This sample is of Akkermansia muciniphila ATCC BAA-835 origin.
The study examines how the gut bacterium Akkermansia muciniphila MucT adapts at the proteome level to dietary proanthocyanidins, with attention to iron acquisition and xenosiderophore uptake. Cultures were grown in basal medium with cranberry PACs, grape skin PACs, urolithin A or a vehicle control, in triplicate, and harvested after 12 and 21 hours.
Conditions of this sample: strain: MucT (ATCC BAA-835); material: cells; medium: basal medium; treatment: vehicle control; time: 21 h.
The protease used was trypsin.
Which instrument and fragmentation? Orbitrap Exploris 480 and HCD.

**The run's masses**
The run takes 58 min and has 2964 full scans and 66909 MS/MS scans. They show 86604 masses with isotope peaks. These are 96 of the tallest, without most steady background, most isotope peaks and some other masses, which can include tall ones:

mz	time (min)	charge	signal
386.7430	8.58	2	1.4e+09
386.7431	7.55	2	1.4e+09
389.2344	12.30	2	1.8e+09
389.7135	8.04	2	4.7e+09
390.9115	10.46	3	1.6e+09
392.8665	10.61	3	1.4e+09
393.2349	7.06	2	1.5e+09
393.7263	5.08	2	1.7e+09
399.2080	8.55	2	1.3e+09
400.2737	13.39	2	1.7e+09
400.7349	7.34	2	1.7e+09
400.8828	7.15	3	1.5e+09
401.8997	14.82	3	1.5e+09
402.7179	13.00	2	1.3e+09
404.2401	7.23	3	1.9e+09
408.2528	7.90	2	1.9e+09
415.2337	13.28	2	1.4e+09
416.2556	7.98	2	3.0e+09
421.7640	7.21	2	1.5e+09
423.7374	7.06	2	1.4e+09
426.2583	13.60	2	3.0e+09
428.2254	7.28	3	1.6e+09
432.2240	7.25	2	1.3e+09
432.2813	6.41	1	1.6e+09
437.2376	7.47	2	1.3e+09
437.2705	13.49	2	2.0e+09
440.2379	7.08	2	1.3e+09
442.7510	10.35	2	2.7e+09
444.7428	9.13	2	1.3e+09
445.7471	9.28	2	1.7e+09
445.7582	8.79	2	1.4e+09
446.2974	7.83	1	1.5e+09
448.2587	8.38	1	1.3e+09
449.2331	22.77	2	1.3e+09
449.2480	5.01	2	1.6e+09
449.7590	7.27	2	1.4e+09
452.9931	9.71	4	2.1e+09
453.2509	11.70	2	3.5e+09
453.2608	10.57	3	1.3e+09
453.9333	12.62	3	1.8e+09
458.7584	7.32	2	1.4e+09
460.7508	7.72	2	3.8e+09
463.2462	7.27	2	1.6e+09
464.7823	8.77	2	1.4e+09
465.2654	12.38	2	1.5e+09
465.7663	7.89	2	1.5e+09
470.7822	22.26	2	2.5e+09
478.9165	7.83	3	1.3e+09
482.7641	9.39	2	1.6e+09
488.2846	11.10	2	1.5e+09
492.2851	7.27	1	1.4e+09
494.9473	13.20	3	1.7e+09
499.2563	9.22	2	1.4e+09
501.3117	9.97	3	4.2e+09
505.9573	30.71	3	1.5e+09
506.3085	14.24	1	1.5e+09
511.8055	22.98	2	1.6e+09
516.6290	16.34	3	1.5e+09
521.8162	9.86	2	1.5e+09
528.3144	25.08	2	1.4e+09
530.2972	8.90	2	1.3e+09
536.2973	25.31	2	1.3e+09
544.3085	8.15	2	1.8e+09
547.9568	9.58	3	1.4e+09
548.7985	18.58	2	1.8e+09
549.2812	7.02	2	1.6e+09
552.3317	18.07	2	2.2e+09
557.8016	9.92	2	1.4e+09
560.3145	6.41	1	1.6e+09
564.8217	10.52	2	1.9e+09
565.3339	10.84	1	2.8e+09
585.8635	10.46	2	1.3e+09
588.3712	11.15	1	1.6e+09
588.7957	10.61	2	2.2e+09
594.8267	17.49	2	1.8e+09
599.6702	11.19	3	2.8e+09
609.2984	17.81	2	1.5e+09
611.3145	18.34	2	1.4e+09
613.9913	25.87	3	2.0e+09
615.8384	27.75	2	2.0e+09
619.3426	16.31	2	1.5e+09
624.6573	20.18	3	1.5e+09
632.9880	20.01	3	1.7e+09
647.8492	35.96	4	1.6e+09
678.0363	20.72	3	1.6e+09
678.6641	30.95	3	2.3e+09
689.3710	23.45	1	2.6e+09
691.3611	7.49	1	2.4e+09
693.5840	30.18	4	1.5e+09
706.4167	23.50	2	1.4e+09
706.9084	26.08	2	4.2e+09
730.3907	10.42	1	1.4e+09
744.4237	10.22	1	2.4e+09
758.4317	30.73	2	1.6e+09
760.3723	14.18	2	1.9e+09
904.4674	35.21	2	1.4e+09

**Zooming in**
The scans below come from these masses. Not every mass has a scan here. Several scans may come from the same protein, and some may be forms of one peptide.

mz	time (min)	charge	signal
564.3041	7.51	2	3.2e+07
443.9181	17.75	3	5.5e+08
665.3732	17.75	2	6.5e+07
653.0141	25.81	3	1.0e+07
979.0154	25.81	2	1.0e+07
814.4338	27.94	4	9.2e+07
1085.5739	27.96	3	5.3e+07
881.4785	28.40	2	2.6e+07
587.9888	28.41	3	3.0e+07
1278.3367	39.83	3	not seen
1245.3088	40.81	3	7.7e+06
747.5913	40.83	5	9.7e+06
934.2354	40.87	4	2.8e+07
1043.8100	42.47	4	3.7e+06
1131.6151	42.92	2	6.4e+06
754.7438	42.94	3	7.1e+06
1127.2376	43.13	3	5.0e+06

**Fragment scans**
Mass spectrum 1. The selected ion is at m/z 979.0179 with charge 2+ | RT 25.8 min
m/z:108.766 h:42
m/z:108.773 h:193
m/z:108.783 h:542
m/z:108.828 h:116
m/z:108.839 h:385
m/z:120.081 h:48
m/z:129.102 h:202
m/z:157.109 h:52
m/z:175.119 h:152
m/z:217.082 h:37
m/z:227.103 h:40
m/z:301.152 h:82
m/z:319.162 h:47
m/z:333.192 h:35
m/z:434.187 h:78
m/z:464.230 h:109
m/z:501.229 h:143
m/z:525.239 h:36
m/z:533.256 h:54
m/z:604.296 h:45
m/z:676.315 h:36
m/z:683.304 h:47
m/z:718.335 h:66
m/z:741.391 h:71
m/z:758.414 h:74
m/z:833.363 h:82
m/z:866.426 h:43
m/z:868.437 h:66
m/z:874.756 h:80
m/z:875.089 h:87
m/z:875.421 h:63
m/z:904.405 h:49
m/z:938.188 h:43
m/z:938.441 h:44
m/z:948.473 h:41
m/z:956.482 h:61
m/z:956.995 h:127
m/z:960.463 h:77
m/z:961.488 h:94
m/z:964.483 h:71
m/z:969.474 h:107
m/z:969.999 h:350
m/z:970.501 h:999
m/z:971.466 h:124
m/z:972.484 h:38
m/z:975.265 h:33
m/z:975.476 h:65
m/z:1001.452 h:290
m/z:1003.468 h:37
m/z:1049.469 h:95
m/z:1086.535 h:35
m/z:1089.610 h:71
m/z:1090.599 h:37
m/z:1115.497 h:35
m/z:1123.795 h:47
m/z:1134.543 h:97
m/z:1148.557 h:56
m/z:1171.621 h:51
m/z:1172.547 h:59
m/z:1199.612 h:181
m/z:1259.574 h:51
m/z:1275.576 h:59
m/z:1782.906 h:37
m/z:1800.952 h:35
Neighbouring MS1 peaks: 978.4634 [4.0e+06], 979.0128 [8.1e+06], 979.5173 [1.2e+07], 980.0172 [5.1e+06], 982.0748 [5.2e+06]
Ion assignments: 970.501 precursor-NH3(2+), 969.999 precursor-H2O(2+), 1199.612 b12, 175.119 y1, 758.414 y8, 741.391 y8-NH3, 1089.610 y11, 868.437 b9, 157.109 y1-H2O, 1171.621 a12, 120.081 F immonium, 1782.906 b19, 1800.952 y19, 1086.535 b11
Peptide call: RNAGPGVSEFAIPAGTSAVR
Est. probability: 90%
Close rivals: -

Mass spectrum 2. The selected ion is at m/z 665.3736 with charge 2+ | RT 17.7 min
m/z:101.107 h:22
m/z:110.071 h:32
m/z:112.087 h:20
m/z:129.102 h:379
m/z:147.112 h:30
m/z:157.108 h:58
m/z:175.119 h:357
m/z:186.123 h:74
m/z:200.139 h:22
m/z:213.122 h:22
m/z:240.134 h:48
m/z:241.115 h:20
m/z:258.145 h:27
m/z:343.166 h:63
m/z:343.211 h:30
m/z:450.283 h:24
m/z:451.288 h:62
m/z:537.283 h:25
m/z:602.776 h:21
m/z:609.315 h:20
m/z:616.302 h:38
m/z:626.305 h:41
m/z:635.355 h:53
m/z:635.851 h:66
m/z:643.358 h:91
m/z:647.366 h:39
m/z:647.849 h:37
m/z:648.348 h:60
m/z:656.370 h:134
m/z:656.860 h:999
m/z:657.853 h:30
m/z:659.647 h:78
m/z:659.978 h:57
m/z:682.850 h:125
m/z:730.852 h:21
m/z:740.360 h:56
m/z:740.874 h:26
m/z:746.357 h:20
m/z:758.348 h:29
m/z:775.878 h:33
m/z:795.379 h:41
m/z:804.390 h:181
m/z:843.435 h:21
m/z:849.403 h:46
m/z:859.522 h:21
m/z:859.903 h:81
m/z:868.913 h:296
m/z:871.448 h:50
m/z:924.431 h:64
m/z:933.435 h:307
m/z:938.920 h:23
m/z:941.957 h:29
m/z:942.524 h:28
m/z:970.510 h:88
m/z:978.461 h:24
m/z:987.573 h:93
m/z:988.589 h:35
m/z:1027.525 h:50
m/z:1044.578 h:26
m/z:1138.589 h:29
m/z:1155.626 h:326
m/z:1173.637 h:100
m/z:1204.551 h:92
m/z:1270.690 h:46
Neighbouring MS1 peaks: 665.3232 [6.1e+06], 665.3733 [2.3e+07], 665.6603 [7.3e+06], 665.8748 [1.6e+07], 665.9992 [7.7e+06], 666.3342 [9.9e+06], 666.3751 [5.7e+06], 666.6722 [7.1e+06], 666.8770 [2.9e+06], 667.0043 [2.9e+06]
Ion assignments: 656.860 precursor-NH3(2+), 175.119 y1, 1155.626 b11, 656.370 precursor-H2O(2+), 1173.637 y11, 987.573 y9, 970.510 b9, 186.123 GK internal, 343.166 b3, 157.108 y1-H2O, 740.360 b7-H2O, 1027.525 b10, 871.448 b8, 343.211 y3-NH3, 758.348 b7, 1138.589 b11-NH3, 101.107 K immonium, 859.522 y7, 112.087 R-NH3 immonium
Peptide call: RGEGAWTLVGKR
Est. probability: 99%
Close rivals: -

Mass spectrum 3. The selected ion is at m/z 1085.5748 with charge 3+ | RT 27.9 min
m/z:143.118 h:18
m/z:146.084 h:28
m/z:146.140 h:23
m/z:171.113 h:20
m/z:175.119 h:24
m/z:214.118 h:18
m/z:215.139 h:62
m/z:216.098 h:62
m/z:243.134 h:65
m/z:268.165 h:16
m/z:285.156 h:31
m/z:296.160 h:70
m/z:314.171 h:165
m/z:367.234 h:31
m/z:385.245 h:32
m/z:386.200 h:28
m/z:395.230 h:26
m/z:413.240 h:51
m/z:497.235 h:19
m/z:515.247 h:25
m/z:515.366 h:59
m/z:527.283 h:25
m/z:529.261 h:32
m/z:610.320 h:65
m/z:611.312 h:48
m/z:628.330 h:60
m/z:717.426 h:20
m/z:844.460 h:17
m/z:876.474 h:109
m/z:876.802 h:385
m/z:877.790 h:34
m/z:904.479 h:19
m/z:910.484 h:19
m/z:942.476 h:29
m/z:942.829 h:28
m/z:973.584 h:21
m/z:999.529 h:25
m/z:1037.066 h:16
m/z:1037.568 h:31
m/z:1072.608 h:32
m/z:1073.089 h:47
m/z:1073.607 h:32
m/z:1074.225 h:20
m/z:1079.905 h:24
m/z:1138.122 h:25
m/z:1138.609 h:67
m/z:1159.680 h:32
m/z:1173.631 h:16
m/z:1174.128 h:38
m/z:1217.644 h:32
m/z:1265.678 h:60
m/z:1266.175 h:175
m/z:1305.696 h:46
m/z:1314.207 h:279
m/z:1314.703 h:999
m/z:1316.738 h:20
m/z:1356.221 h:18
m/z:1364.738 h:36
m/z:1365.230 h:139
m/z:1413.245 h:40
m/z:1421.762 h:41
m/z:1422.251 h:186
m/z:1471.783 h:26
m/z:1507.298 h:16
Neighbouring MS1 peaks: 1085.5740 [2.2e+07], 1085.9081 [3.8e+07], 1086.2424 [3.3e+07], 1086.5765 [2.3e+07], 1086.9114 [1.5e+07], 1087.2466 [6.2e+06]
Ion assignments: 1314.207 y26(2+), 1266.175 y25(2+) iso1, 314.171 b3, 296.160 b3-H2O, 243.134 b2, 610.320 b6-H2O, 215.139 a2, 1265.678 y25(2+), 628.330 b6, 515.366 y4, 413.240 b4, 611.312 b6-NH3, 1305.696 y26-NH3(2+), 1421.762 y28(2+), 1413.245 y28-NH3(2+), 1174.128 y23(2+) iso1, 1364.738 y27(2+), 1159.680 y10, 385.245 a4, 1037.568 y20(2+) iso1, 285.156 AVN internal, 395.230 b4-H2O, 527.283 b5, 1138.122 y22(2+), 1079.905 precursor-NH3(3+), 175.119 y1, 973.584 y8, 717.426 y6, 1356.221 y27-NH3(2+), 1037.066 y20(2+), 1173.631 y23(2+)
Peptide call: EIAVNTPPSAMASSNVAGLEGVSVQKSDKIVR
Est. probability: 85%
Close rivals: another sequence or form, 15%

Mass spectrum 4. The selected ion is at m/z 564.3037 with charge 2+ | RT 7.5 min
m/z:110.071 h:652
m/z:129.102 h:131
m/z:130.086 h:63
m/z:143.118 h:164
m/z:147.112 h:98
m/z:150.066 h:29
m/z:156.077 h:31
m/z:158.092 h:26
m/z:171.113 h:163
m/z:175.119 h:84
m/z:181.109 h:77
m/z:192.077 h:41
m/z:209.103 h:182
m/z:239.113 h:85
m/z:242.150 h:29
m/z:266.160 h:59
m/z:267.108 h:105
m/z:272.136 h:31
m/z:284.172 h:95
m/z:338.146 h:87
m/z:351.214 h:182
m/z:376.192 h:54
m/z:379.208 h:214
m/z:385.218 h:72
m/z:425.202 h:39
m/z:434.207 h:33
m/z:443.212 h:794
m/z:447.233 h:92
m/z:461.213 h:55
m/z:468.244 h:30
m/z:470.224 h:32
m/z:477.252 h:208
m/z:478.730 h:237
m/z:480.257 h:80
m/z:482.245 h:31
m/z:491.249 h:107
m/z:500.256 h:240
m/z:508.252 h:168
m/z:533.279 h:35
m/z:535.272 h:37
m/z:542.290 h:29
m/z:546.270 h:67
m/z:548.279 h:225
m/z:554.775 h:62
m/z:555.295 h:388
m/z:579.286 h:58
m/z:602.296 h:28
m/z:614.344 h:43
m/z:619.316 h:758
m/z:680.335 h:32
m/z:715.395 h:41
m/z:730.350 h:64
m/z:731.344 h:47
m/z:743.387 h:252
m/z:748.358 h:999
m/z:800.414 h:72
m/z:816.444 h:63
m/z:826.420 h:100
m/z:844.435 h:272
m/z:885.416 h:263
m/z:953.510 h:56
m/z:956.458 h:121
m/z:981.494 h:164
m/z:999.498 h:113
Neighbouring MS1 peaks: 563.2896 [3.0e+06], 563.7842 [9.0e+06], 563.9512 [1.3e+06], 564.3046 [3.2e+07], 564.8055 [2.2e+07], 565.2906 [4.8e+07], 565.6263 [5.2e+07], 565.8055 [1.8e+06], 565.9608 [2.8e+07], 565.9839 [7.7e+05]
Ion assignments: 110.071 H immonium, 555.295 precursor-H2O(2+), 844.435 b7, 743.387 b6, 981.494 b8, 129.102 y1-H2O, 491.249 b8(2+), 826.420 b7-H2O, 147.112 y1, 284.172 y2, 385.218 y3, 130.086 y1-NH3, 816.444 a7, 266.160 y2-H2O, 614.344 b5, 715.395 a6, 482.245 b8-H2O(2+)
Peptide call: INRVMETHK
Est. probability: 99%
Close rivals: -
Further peaks fit a co-eluting peptide: GLAHEATASNR, 2+, precursor 563.78. Ions: 171.113 b2, 175.119 y1, 242.150 b3, 376.192 y3, 379.208 b4, 447.233 y4, 508.252 b5, 548.279 y5, 579.286 b6, 619.316 y6, 680.335 b7, 748.358 y7, 885.416 y8, 956.458 y9

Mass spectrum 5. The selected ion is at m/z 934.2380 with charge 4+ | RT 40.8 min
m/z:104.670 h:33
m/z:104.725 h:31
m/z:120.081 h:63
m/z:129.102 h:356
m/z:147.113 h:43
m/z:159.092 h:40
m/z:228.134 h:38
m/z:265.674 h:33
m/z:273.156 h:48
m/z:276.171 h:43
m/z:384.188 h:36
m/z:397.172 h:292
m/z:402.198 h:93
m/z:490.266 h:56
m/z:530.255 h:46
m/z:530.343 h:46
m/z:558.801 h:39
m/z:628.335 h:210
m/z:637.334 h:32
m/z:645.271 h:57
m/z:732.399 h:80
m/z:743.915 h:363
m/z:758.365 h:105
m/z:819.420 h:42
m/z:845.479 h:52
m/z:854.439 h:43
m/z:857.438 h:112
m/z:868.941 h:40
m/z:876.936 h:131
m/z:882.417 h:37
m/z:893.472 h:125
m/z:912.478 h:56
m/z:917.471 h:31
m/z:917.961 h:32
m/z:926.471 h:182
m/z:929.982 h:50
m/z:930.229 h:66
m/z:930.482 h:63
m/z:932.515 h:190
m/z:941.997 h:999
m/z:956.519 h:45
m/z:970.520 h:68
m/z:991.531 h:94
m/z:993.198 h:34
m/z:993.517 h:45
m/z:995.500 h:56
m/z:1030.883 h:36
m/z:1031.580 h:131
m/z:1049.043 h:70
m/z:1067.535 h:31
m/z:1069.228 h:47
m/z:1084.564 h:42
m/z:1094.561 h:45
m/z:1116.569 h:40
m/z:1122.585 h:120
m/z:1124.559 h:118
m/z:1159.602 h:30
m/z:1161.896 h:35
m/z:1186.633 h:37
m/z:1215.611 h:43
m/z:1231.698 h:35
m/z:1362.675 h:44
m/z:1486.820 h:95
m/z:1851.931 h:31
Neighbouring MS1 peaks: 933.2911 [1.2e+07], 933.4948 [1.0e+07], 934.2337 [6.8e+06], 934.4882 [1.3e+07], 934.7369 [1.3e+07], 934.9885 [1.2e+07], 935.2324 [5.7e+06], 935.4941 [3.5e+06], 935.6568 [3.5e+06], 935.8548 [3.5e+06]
Ion assignments: 941.997 y18(2+), 743.915 y14(2+), 129.102 y1-H2O, 397.172 PPSD internal, 628.335 y18(3+), 932.515 y8, 926.471 b16(2+), 1031.580 y9, 876.936 b15(2+), 893.472 y17(2+), 1122.585 y21(2+), 1124.559 b20(2+), 857.438 b8, 758.365 b7, 1486.820 y14, 991.531 y19(2+), 402.198 b4, 732.399 y6, 1049.043 y20(2+), 970.520 b9, 930.229 precursor-NH3(4+) iso1, 120.081 F immonium, 930.482 precursor-NH3(4+) iso2, 490.266 KFDV internal, 912.478 y33(4+), 845.479 y7, 929.982 precursor-NH3(4+), 273.156 b3, 530.255 b5, 530.343 y4, 1362.675 b12, 276.171 FK internal, 1215.611 b11, 147.113 y1, 1084.564 b10, 819.420 b14(2+), 228.134 LN internal, 1186.633 y22(2+), 384.188 b4-H2O, 1231.698 y11, 265.674 y4(2+), 917.961 b16-NH3(2+), 1851.931 b16, 1067.535 b10-NH3, 917.471 b16-H2O(2+)
Peptide call: SGKEQDIVLNMFKFDVPPSDPGTSLVSLSDRNLK
Est. probability: 99%
Close rivals: -

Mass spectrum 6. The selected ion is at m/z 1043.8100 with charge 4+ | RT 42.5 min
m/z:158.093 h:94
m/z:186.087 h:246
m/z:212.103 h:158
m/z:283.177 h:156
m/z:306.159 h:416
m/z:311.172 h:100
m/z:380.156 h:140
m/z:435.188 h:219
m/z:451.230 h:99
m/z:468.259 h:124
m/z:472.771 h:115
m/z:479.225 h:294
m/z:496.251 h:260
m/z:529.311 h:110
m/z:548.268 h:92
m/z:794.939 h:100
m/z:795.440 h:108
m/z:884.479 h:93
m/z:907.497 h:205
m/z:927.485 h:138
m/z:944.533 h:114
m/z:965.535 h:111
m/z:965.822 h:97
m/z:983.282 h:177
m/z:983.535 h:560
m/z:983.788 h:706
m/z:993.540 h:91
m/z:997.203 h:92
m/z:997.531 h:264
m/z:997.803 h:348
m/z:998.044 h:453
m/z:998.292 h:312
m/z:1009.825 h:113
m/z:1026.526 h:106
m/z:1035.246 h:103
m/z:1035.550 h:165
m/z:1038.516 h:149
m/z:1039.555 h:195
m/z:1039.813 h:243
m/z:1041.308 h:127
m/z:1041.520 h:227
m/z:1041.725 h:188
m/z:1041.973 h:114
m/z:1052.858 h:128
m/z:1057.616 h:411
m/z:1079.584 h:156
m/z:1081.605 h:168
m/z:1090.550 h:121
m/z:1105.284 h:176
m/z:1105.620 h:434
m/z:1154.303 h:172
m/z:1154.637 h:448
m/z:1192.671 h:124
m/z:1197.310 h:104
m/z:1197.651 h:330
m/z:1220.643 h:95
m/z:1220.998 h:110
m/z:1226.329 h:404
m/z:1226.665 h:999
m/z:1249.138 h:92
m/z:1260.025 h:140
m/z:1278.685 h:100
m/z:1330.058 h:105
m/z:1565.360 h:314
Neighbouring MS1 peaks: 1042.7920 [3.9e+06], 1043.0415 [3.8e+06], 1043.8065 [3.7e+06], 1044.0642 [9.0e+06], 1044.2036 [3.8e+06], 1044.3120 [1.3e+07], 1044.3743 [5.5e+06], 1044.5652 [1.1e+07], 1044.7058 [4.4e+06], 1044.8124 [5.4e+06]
Ion assignments: 1226.665 y34(3+) iso1, 983.788 y37(4+) iso2, 983.535 y37(4+) iso1, 1154.637 y32(3+) iso1, 1105.620 y31(3+) iso1, 1226.329 y34(3+), 1197.651 y33(3+) iso1, 1565.360 y29(2+), 479.225 b6-NH3, 496.251 b6, 186.087 b2, 1039.813 precursor-NH3(4+) iso1, 435.188 SEFA internal, 907.497 y16(2+), 1039.555 precursor-NH3(4+), 983.282 y37(4+), 1105.284 y31(3+), 1154.303 y32(3+), 1081.605 y30(3+), 212.103 GPG internal, 1079.584 y9, 380.156 b5-NH3, 468.259 a6, 1192.671 y10, 965.535 y8, 795.440 y14(2+) iso1, 1197.310 y33(3+), 311.172 GPGV internal, 794.939 y14(2+), 158.093 a2
Peptide call: NAGPGVSEFAIPAGTSAVRLTYKAPQPDAIINEVIFSSRK
Est. probability: 90%
Close rivals: -

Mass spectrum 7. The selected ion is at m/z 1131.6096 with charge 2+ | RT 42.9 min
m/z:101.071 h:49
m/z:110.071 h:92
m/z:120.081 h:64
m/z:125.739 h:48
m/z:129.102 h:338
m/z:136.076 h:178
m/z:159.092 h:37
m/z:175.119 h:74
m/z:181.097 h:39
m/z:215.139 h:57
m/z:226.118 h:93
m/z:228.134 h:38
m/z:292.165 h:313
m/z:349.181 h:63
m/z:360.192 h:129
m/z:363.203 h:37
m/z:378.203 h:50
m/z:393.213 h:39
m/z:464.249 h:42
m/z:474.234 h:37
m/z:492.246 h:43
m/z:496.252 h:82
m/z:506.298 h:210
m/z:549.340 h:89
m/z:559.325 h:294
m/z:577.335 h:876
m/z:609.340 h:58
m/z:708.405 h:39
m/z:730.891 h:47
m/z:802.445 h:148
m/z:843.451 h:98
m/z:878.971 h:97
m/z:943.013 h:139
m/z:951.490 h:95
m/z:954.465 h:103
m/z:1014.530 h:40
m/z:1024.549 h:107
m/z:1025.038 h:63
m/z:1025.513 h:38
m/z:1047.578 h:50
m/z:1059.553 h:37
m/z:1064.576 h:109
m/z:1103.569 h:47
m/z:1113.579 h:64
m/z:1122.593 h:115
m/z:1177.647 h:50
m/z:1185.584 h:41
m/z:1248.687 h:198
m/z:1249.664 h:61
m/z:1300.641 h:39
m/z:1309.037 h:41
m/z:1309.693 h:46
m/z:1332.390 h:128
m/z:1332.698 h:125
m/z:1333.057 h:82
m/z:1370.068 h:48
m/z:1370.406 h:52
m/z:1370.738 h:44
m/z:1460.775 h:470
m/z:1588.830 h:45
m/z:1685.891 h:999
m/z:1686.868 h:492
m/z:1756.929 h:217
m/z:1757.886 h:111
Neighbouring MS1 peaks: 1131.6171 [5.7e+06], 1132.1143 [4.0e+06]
Ion assignments: 1685.891 y15, 577.335 b5, 1460.775 y13, 292.165 YK internal, 559.325 b5-H2O, 1756.929 y16, 506.298 b4, 1248.687 y11, 136.076 Y immonium, 802.445 b7, 943.013 y17(2+), 360.192 b3-H2O, 1064.576 y9, 1024.549 y18(2+), 843.451 y15(2+), 878.971 y16(2+), 951.490 y8, 226.118 PQ internal, 549.340 a5, 496.252 y4, 175.119 y1, 120.081 F immonium, 349.181 y3, 609.340 y5, 215.139 b2, 378.203 b3, 101.071 Q immonium, 730.891 y13(2+), 1588.830 y14, 464.249 TYKA internal, 1014.530 b9, 393.213 TYK internal, 708.405 y6, 228.134 IN internal, 363.203 YKA internal
Peptide call: LTYKAPQPDAIINEVIFSSR
Est. probability: 99%
Close rivals: -

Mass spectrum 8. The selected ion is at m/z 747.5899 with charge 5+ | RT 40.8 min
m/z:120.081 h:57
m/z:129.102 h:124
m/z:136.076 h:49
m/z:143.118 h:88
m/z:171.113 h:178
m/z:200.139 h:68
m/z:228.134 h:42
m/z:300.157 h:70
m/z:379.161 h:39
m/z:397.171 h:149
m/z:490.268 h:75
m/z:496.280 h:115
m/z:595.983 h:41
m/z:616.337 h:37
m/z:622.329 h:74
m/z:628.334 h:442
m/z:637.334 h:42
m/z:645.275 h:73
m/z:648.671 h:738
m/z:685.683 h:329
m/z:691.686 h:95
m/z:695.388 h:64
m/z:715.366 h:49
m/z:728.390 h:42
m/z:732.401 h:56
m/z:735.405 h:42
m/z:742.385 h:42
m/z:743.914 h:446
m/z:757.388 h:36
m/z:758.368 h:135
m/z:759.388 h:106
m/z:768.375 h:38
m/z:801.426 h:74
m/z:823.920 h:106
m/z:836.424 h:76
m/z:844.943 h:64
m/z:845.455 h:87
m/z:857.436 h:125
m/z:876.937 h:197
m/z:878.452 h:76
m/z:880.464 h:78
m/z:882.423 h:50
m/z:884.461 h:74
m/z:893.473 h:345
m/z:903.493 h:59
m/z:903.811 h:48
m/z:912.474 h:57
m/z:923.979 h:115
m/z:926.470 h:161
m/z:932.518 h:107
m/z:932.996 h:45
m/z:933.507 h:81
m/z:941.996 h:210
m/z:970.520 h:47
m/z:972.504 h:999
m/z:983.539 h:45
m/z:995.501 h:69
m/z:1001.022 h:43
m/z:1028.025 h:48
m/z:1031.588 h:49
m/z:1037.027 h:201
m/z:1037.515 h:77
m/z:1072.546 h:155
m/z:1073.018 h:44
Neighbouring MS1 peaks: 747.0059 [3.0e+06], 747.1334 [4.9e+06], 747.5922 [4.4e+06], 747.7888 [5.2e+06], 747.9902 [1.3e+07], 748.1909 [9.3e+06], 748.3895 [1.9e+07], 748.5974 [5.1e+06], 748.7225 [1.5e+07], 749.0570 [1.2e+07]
Same neutral mass as scan 5, at another charge and at about the same time. Recurring here: scan 5's b16(2+), y6, y8, y9, y14(2+), y17(2+), y18(2+) and y18(3+).
Ion assignments: 743.914 y14(2+), 628.334 y18(3+), 893.473 y17(2+), 941.996 y18(2+), 876.937 b15(2+), 926.470 b16(2+), 397.171 PPSD internal, 758.368 b7, 857.436 b8, 129.102 y1-H2O, 496.280 y14(3+), 932.518 y8, 836.424 y16-NH3(2+), 490.268 KFDV internal, 801.426 y15(2+), 884.461 y17-H2O(2+), 695.388 y13(2+), 844.943 y16(2+), 120.081 F immonium, 732.401 y6, 715.366 y6-NH3, 1031.588 y9, 970.520 b9, 932.996 y18-H2O(2+), 735.405 y14-NH3(2+), 595.983 y17(3+)
Peptide call: SGKEQDIVLNMFKFDVPPSDPGTSLVSLSDRNLK
Est. probability: 90%
Close rivals: -

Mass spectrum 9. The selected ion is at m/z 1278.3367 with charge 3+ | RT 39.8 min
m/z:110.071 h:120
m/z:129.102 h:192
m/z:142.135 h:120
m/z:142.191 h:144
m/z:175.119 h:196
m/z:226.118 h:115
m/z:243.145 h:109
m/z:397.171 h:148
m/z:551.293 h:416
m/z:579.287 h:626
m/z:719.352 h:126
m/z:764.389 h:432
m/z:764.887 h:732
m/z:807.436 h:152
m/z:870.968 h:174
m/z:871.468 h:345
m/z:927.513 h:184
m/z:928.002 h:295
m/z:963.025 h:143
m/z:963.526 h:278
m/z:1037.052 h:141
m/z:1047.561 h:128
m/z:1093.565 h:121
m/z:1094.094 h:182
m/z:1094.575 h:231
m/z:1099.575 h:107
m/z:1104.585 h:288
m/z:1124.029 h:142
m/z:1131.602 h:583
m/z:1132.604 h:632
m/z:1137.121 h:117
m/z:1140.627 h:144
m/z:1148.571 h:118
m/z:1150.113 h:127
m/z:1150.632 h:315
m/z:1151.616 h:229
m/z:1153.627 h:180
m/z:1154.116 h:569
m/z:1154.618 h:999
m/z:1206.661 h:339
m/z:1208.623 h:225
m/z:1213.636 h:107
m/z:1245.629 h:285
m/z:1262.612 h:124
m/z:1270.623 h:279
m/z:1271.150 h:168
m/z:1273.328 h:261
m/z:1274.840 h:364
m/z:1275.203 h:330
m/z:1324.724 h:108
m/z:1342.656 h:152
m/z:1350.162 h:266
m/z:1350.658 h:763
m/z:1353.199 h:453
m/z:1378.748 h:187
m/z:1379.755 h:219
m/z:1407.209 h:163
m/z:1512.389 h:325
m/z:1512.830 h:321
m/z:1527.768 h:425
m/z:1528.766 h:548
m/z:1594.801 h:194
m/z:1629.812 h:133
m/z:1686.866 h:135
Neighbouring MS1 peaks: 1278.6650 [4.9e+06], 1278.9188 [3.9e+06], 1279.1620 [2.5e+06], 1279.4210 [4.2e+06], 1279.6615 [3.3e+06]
Ion assignments: 764.887 y15(2+) iso1, 1132.604 y11 iso1, 1131.602 y11, 1528.766 y15 iso1, 764.389 y15(2+), 1527.768 y15, 175.119 y1, 1099.575 b10
Peptide call: LVNKSGKEQDIVLNMFKFDVPPSDPGTSLVSLSDR
Est. probability: 60%
Close rivals: another sequence or form, 40%

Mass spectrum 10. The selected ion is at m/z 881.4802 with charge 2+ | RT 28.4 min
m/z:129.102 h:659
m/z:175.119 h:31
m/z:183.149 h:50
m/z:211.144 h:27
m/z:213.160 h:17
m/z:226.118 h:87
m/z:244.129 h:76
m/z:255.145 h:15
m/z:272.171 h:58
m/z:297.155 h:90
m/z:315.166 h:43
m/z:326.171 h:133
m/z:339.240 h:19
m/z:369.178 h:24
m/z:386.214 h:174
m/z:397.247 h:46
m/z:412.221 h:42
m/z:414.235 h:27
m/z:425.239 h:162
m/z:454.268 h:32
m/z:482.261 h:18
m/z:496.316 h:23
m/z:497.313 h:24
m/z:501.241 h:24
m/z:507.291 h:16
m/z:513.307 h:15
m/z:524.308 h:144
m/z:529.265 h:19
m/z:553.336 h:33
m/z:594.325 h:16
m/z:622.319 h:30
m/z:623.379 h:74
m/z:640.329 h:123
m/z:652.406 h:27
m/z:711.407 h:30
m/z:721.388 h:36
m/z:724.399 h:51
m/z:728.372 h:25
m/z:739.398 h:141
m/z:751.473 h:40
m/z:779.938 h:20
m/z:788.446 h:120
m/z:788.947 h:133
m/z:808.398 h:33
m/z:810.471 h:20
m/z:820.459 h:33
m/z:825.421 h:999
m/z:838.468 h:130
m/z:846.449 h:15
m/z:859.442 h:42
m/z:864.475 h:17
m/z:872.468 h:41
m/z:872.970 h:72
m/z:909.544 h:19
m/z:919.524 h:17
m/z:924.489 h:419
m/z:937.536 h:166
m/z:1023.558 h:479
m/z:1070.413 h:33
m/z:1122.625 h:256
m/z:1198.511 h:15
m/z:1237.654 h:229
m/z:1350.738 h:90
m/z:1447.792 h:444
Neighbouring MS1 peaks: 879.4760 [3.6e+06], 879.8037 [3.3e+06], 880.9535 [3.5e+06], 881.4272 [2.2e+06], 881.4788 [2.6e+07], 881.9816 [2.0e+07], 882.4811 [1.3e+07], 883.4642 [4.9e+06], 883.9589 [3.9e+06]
Ion assignments: 825.421 y7, 1023.558 y9, 1447.792 y13, 924.489 y8, 1122.625 y10, 1237.654 y11, 386.214 y3, 937.536 b9, 425.239 PLDV internal, 524.308 PLDVV internal, 739.398 b7, 326.171 PLD internal, 788.947 y14(2+) iso1, 838.468 b8, 640.329 b6, 788.446 y14(2+), 1350.738 y12, 297.155 b3-H2O, 244.129 DK internal, 623.379 PLDVVV internal, 872.970 precursor-NH3(2+), 272.171 y2, 724.399 y13(2+), 183.149 PL-CO internal, 315.166 b3, 412.221 b4, 872.468 precursor-H2O(2+), 721.388 b7-H2O, 808.398 y7-NH3, 820.459 b8-H2O, 454.268 DKPL internal, 175.119 y1, 711.407 a7, 622.319 b6-H2O, 211.144 PL internal, 728.372 y6, 501.241 y4, 810.471 a8, 779.938 y14-NH3(2+), 909.544 a9, 339.240 KPL internal, 919.524 b9-H2O, 507.291 b5-H2O, 255.145 y2-NH3
Peptide call: ADKPLDVVVPNLDNPR
Est. probability: 99%
Close rivals: -

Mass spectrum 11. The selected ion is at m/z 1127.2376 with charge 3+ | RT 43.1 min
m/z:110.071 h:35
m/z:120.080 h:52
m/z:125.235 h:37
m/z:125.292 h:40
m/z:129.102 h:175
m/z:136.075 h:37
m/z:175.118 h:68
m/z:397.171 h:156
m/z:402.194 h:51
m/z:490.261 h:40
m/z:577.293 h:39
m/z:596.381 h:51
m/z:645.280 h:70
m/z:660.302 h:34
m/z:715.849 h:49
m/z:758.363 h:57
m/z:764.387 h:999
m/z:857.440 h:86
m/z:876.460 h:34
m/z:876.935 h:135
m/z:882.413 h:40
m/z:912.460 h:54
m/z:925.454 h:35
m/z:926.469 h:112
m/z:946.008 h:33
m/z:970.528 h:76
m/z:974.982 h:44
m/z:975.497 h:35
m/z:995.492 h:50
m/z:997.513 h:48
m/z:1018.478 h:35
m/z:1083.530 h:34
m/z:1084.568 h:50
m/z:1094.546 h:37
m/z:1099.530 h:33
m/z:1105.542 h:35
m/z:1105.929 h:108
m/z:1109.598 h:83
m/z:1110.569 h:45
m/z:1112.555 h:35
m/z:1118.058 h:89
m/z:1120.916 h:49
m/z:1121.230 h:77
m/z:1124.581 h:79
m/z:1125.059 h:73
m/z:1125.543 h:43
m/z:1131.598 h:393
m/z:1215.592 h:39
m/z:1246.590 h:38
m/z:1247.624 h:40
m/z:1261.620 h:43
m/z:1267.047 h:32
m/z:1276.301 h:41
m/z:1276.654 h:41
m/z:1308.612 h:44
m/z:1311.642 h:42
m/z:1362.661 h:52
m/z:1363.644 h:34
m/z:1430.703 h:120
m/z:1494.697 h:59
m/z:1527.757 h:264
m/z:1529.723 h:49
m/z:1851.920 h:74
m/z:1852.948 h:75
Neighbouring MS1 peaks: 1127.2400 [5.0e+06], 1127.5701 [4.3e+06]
Ion assignments: 764.387 y15(2+), 1131.598 y11, 1527.757 y15, 397.171 PPSD internal, 876.935 b15(2+), 1430.703 y14, 926.469 b16(2+), 857.440 b8, 1121.230 precursor-NH3(3+), 970.528 b9, 1851.920 b16, 645.280 b6, 175.118 y1, 758.363 b7, 1362.661 b12, 120.080 F immonium, 402.194 b4, 1084.568 b10, 1120.916 precursor-H2O(3+), 715.849 y14(2+), 974.982 b17(2+), 1261.620 y23(2+), 490.261 y4, 577.293 y5, 1215.592 b11
Peptide call: SGKEQDIVLNMFKFDVPPSDPGTSLVSLSDR at M+1
Est. probability: 99%
Close rivals: -

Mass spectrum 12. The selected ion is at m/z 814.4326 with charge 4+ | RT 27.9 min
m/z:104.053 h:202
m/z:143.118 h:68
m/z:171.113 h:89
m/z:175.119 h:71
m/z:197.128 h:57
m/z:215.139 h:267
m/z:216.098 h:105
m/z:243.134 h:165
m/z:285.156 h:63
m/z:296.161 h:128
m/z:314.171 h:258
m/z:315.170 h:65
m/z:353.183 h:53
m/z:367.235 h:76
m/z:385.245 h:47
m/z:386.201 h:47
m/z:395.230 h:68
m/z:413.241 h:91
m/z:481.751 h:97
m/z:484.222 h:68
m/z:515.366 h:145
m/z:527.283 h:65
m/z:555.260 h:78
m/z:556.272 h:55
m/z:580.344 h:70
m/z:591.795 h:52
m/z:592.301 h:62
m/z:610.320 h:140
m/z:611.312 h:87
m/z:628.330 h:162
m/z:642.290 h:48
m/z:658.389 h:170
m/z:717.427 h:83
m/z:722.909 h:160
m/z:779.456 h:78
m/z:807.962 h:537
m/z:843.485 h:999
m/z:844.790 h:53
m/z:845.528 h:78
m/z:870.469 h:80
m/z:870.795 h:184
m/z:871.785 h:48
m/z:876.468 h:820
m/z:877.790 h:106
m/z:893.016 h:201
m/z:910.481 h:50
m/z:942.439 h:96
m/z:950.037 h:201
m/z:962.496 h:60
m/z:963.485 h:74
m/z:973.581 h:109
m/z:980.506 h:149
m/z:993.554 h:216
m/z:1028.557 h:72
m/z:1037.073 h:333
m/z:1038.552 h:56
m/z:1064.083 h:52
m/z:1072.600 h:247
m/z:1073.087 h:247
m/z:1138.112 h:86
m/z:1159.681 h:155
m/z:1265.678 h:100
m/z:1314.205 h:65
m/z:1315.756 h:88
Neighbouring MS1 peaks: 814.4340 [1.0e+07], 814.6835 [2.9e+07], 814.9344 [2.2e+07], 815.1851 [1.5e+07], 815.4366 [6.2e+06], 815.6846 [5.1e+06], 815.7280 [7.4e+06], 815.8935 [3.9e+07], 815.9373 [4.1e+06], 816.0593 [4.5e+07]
The same neutral mass as scan 3, at another charge and at about the same time. The peaks in common include scan 3's y4, y6, y8, y10, y20(2+), y22(2+), y25(2+) and y26(2+).
Ion assignments: 843.485 y16(2+), 876.468 y26(3+), 807.962 y15(2+), 1037.073 y20(2+), 215.139 a2, 314.171 b3, 993.554 y19(2+), 104.053 M immonium, 893.016 y17(2+), 950.037 y18(2+), 658.389 y12(2+), 243.134 b2, 628.330 b6, 722.909 y13(2+), 1159.681 y10, 980.506 b10, 515.366 y4, 610.320 b6-H2O, 296.161 b3-H2O, 973.581 y8, 216.098 NT internal, 1265.678 y25(2+), 413.241 b4, 171.113 AV internal, 1138.112 y22(2+), 717.427 y6, 779.456 y14(2+), 845.528 y7, 555.260 PPSAMA internal, 963.485 b10-NH3, 1028.557 y20-NH3(2+), 175.119 y1, 580.344 y10(2+), 143.118 AV-CO internal, 484.222 PPSAM internal, 395.230 b4-H2O, 527.283 b5, 1314.205 y26(2+), 285.156 AVN internal, 962.496 b10-H2O, 353.183 PPSA internal, 1064.083 y21-NH3(2+), 385.245 a4
Peptide call: EIAVNTPPSAMASSNVAGLEGVSVQKSDKIVR
Est. probability: 99%
Close rivals: -

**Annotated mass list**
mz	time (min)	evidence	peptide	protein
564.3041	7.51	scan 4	INRVMETHK	Hyalurononglucosaminidase (B2ULA9)
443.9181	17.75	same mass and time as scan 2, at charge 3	RGEGAWTLVGKR	Hyalurononglucosaminidase (B2ULA9)
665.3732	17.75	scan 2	RGEGAWTLVGKR	Hyalurononglucosaminidase (B2ULA9)
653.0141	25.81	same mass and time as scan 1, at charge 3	RNAGPGVSEFAIPAGTSAVR	Hyalurononglucosaminidase (B2ULA9)
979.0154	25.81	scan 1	RNAGPGVSEFAIPAGTSAVR	Hyalurononglucosaminidase (B2ULA9)
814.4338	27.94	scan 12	EIAVNTPPSAMASSNVAGLEGVSVQKSDKIVR	Hyalurononglucosaminidase (B2ULA9)
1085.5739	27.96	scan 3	EIAVNTPPSAMASSNVAGLEGVSVQKSDKIVR	Hyalurononglucosaminidase (B2ULA9)
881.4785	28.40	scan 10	ADKPLDVVVPNLDNPR	Hyalurononglucosaminidase (B2ULA9)
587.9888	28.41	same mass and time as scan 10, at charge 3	ADKPLDVVVPNLDNPR	Hyalurononglucosaminidase (B2ULA9)
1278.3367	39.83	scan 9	LVNKSGKEQDIVLNMFKFDVPPSDPGTSLVSLSDR (uncertain)	Hyalurononglucosaminidase (B2ULA9), if the peptide is right
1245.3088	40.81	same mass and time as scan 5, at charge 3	SGKEQDIVLNMFKFDVPPSDPGTSLVSLSDRNLK	Hyalurononglucosaminidase (B2ULA9)
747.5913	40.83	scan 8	SGKEQDIVLNMFKFDVPPSDPGTSLVSLSDRNLK	Hyalurononglucosaminidase (B2ULA9)
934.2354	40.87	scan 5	SGKEQDIVLNMFKFDVPPSDPGTSLVSLSDRNLK	Hyalurononglucosaminidase (B2ULA9)
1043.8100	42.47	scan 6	NAGPGVSEFAIPAGTSAVRLTYKAPQPDAIINEVIFSSRK	Hyalurononglucosaminidase (B2ULA9)
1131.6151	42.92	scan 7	LTYKAPQPDAIINEVIFSSR	Hyalurononglucosaminidase (B2ULA9)
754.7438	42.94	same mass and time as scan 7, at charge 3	LTYKAPQPDAIINEVIFSSR	Hyalurononglucosaminidase (B2ULA9)
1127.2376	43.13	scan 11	SGKEQDIVLNMFKFDVPPSDPGTSLVSLSDR at M+1	Hyalurononglucosaminidase (B2ULA9)

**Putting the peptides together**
- Scans 1, 2, 3, 4, 5, 6, 7, 8, 10, 11 and 12: 9 peptides of Hyalurononglucosaminidase (Amuc_0052, B2ULA9). These scans cover residues 714-754, 831-864, 869-884 and 902-953 of its 953 residues. Scan 9 may belong here too.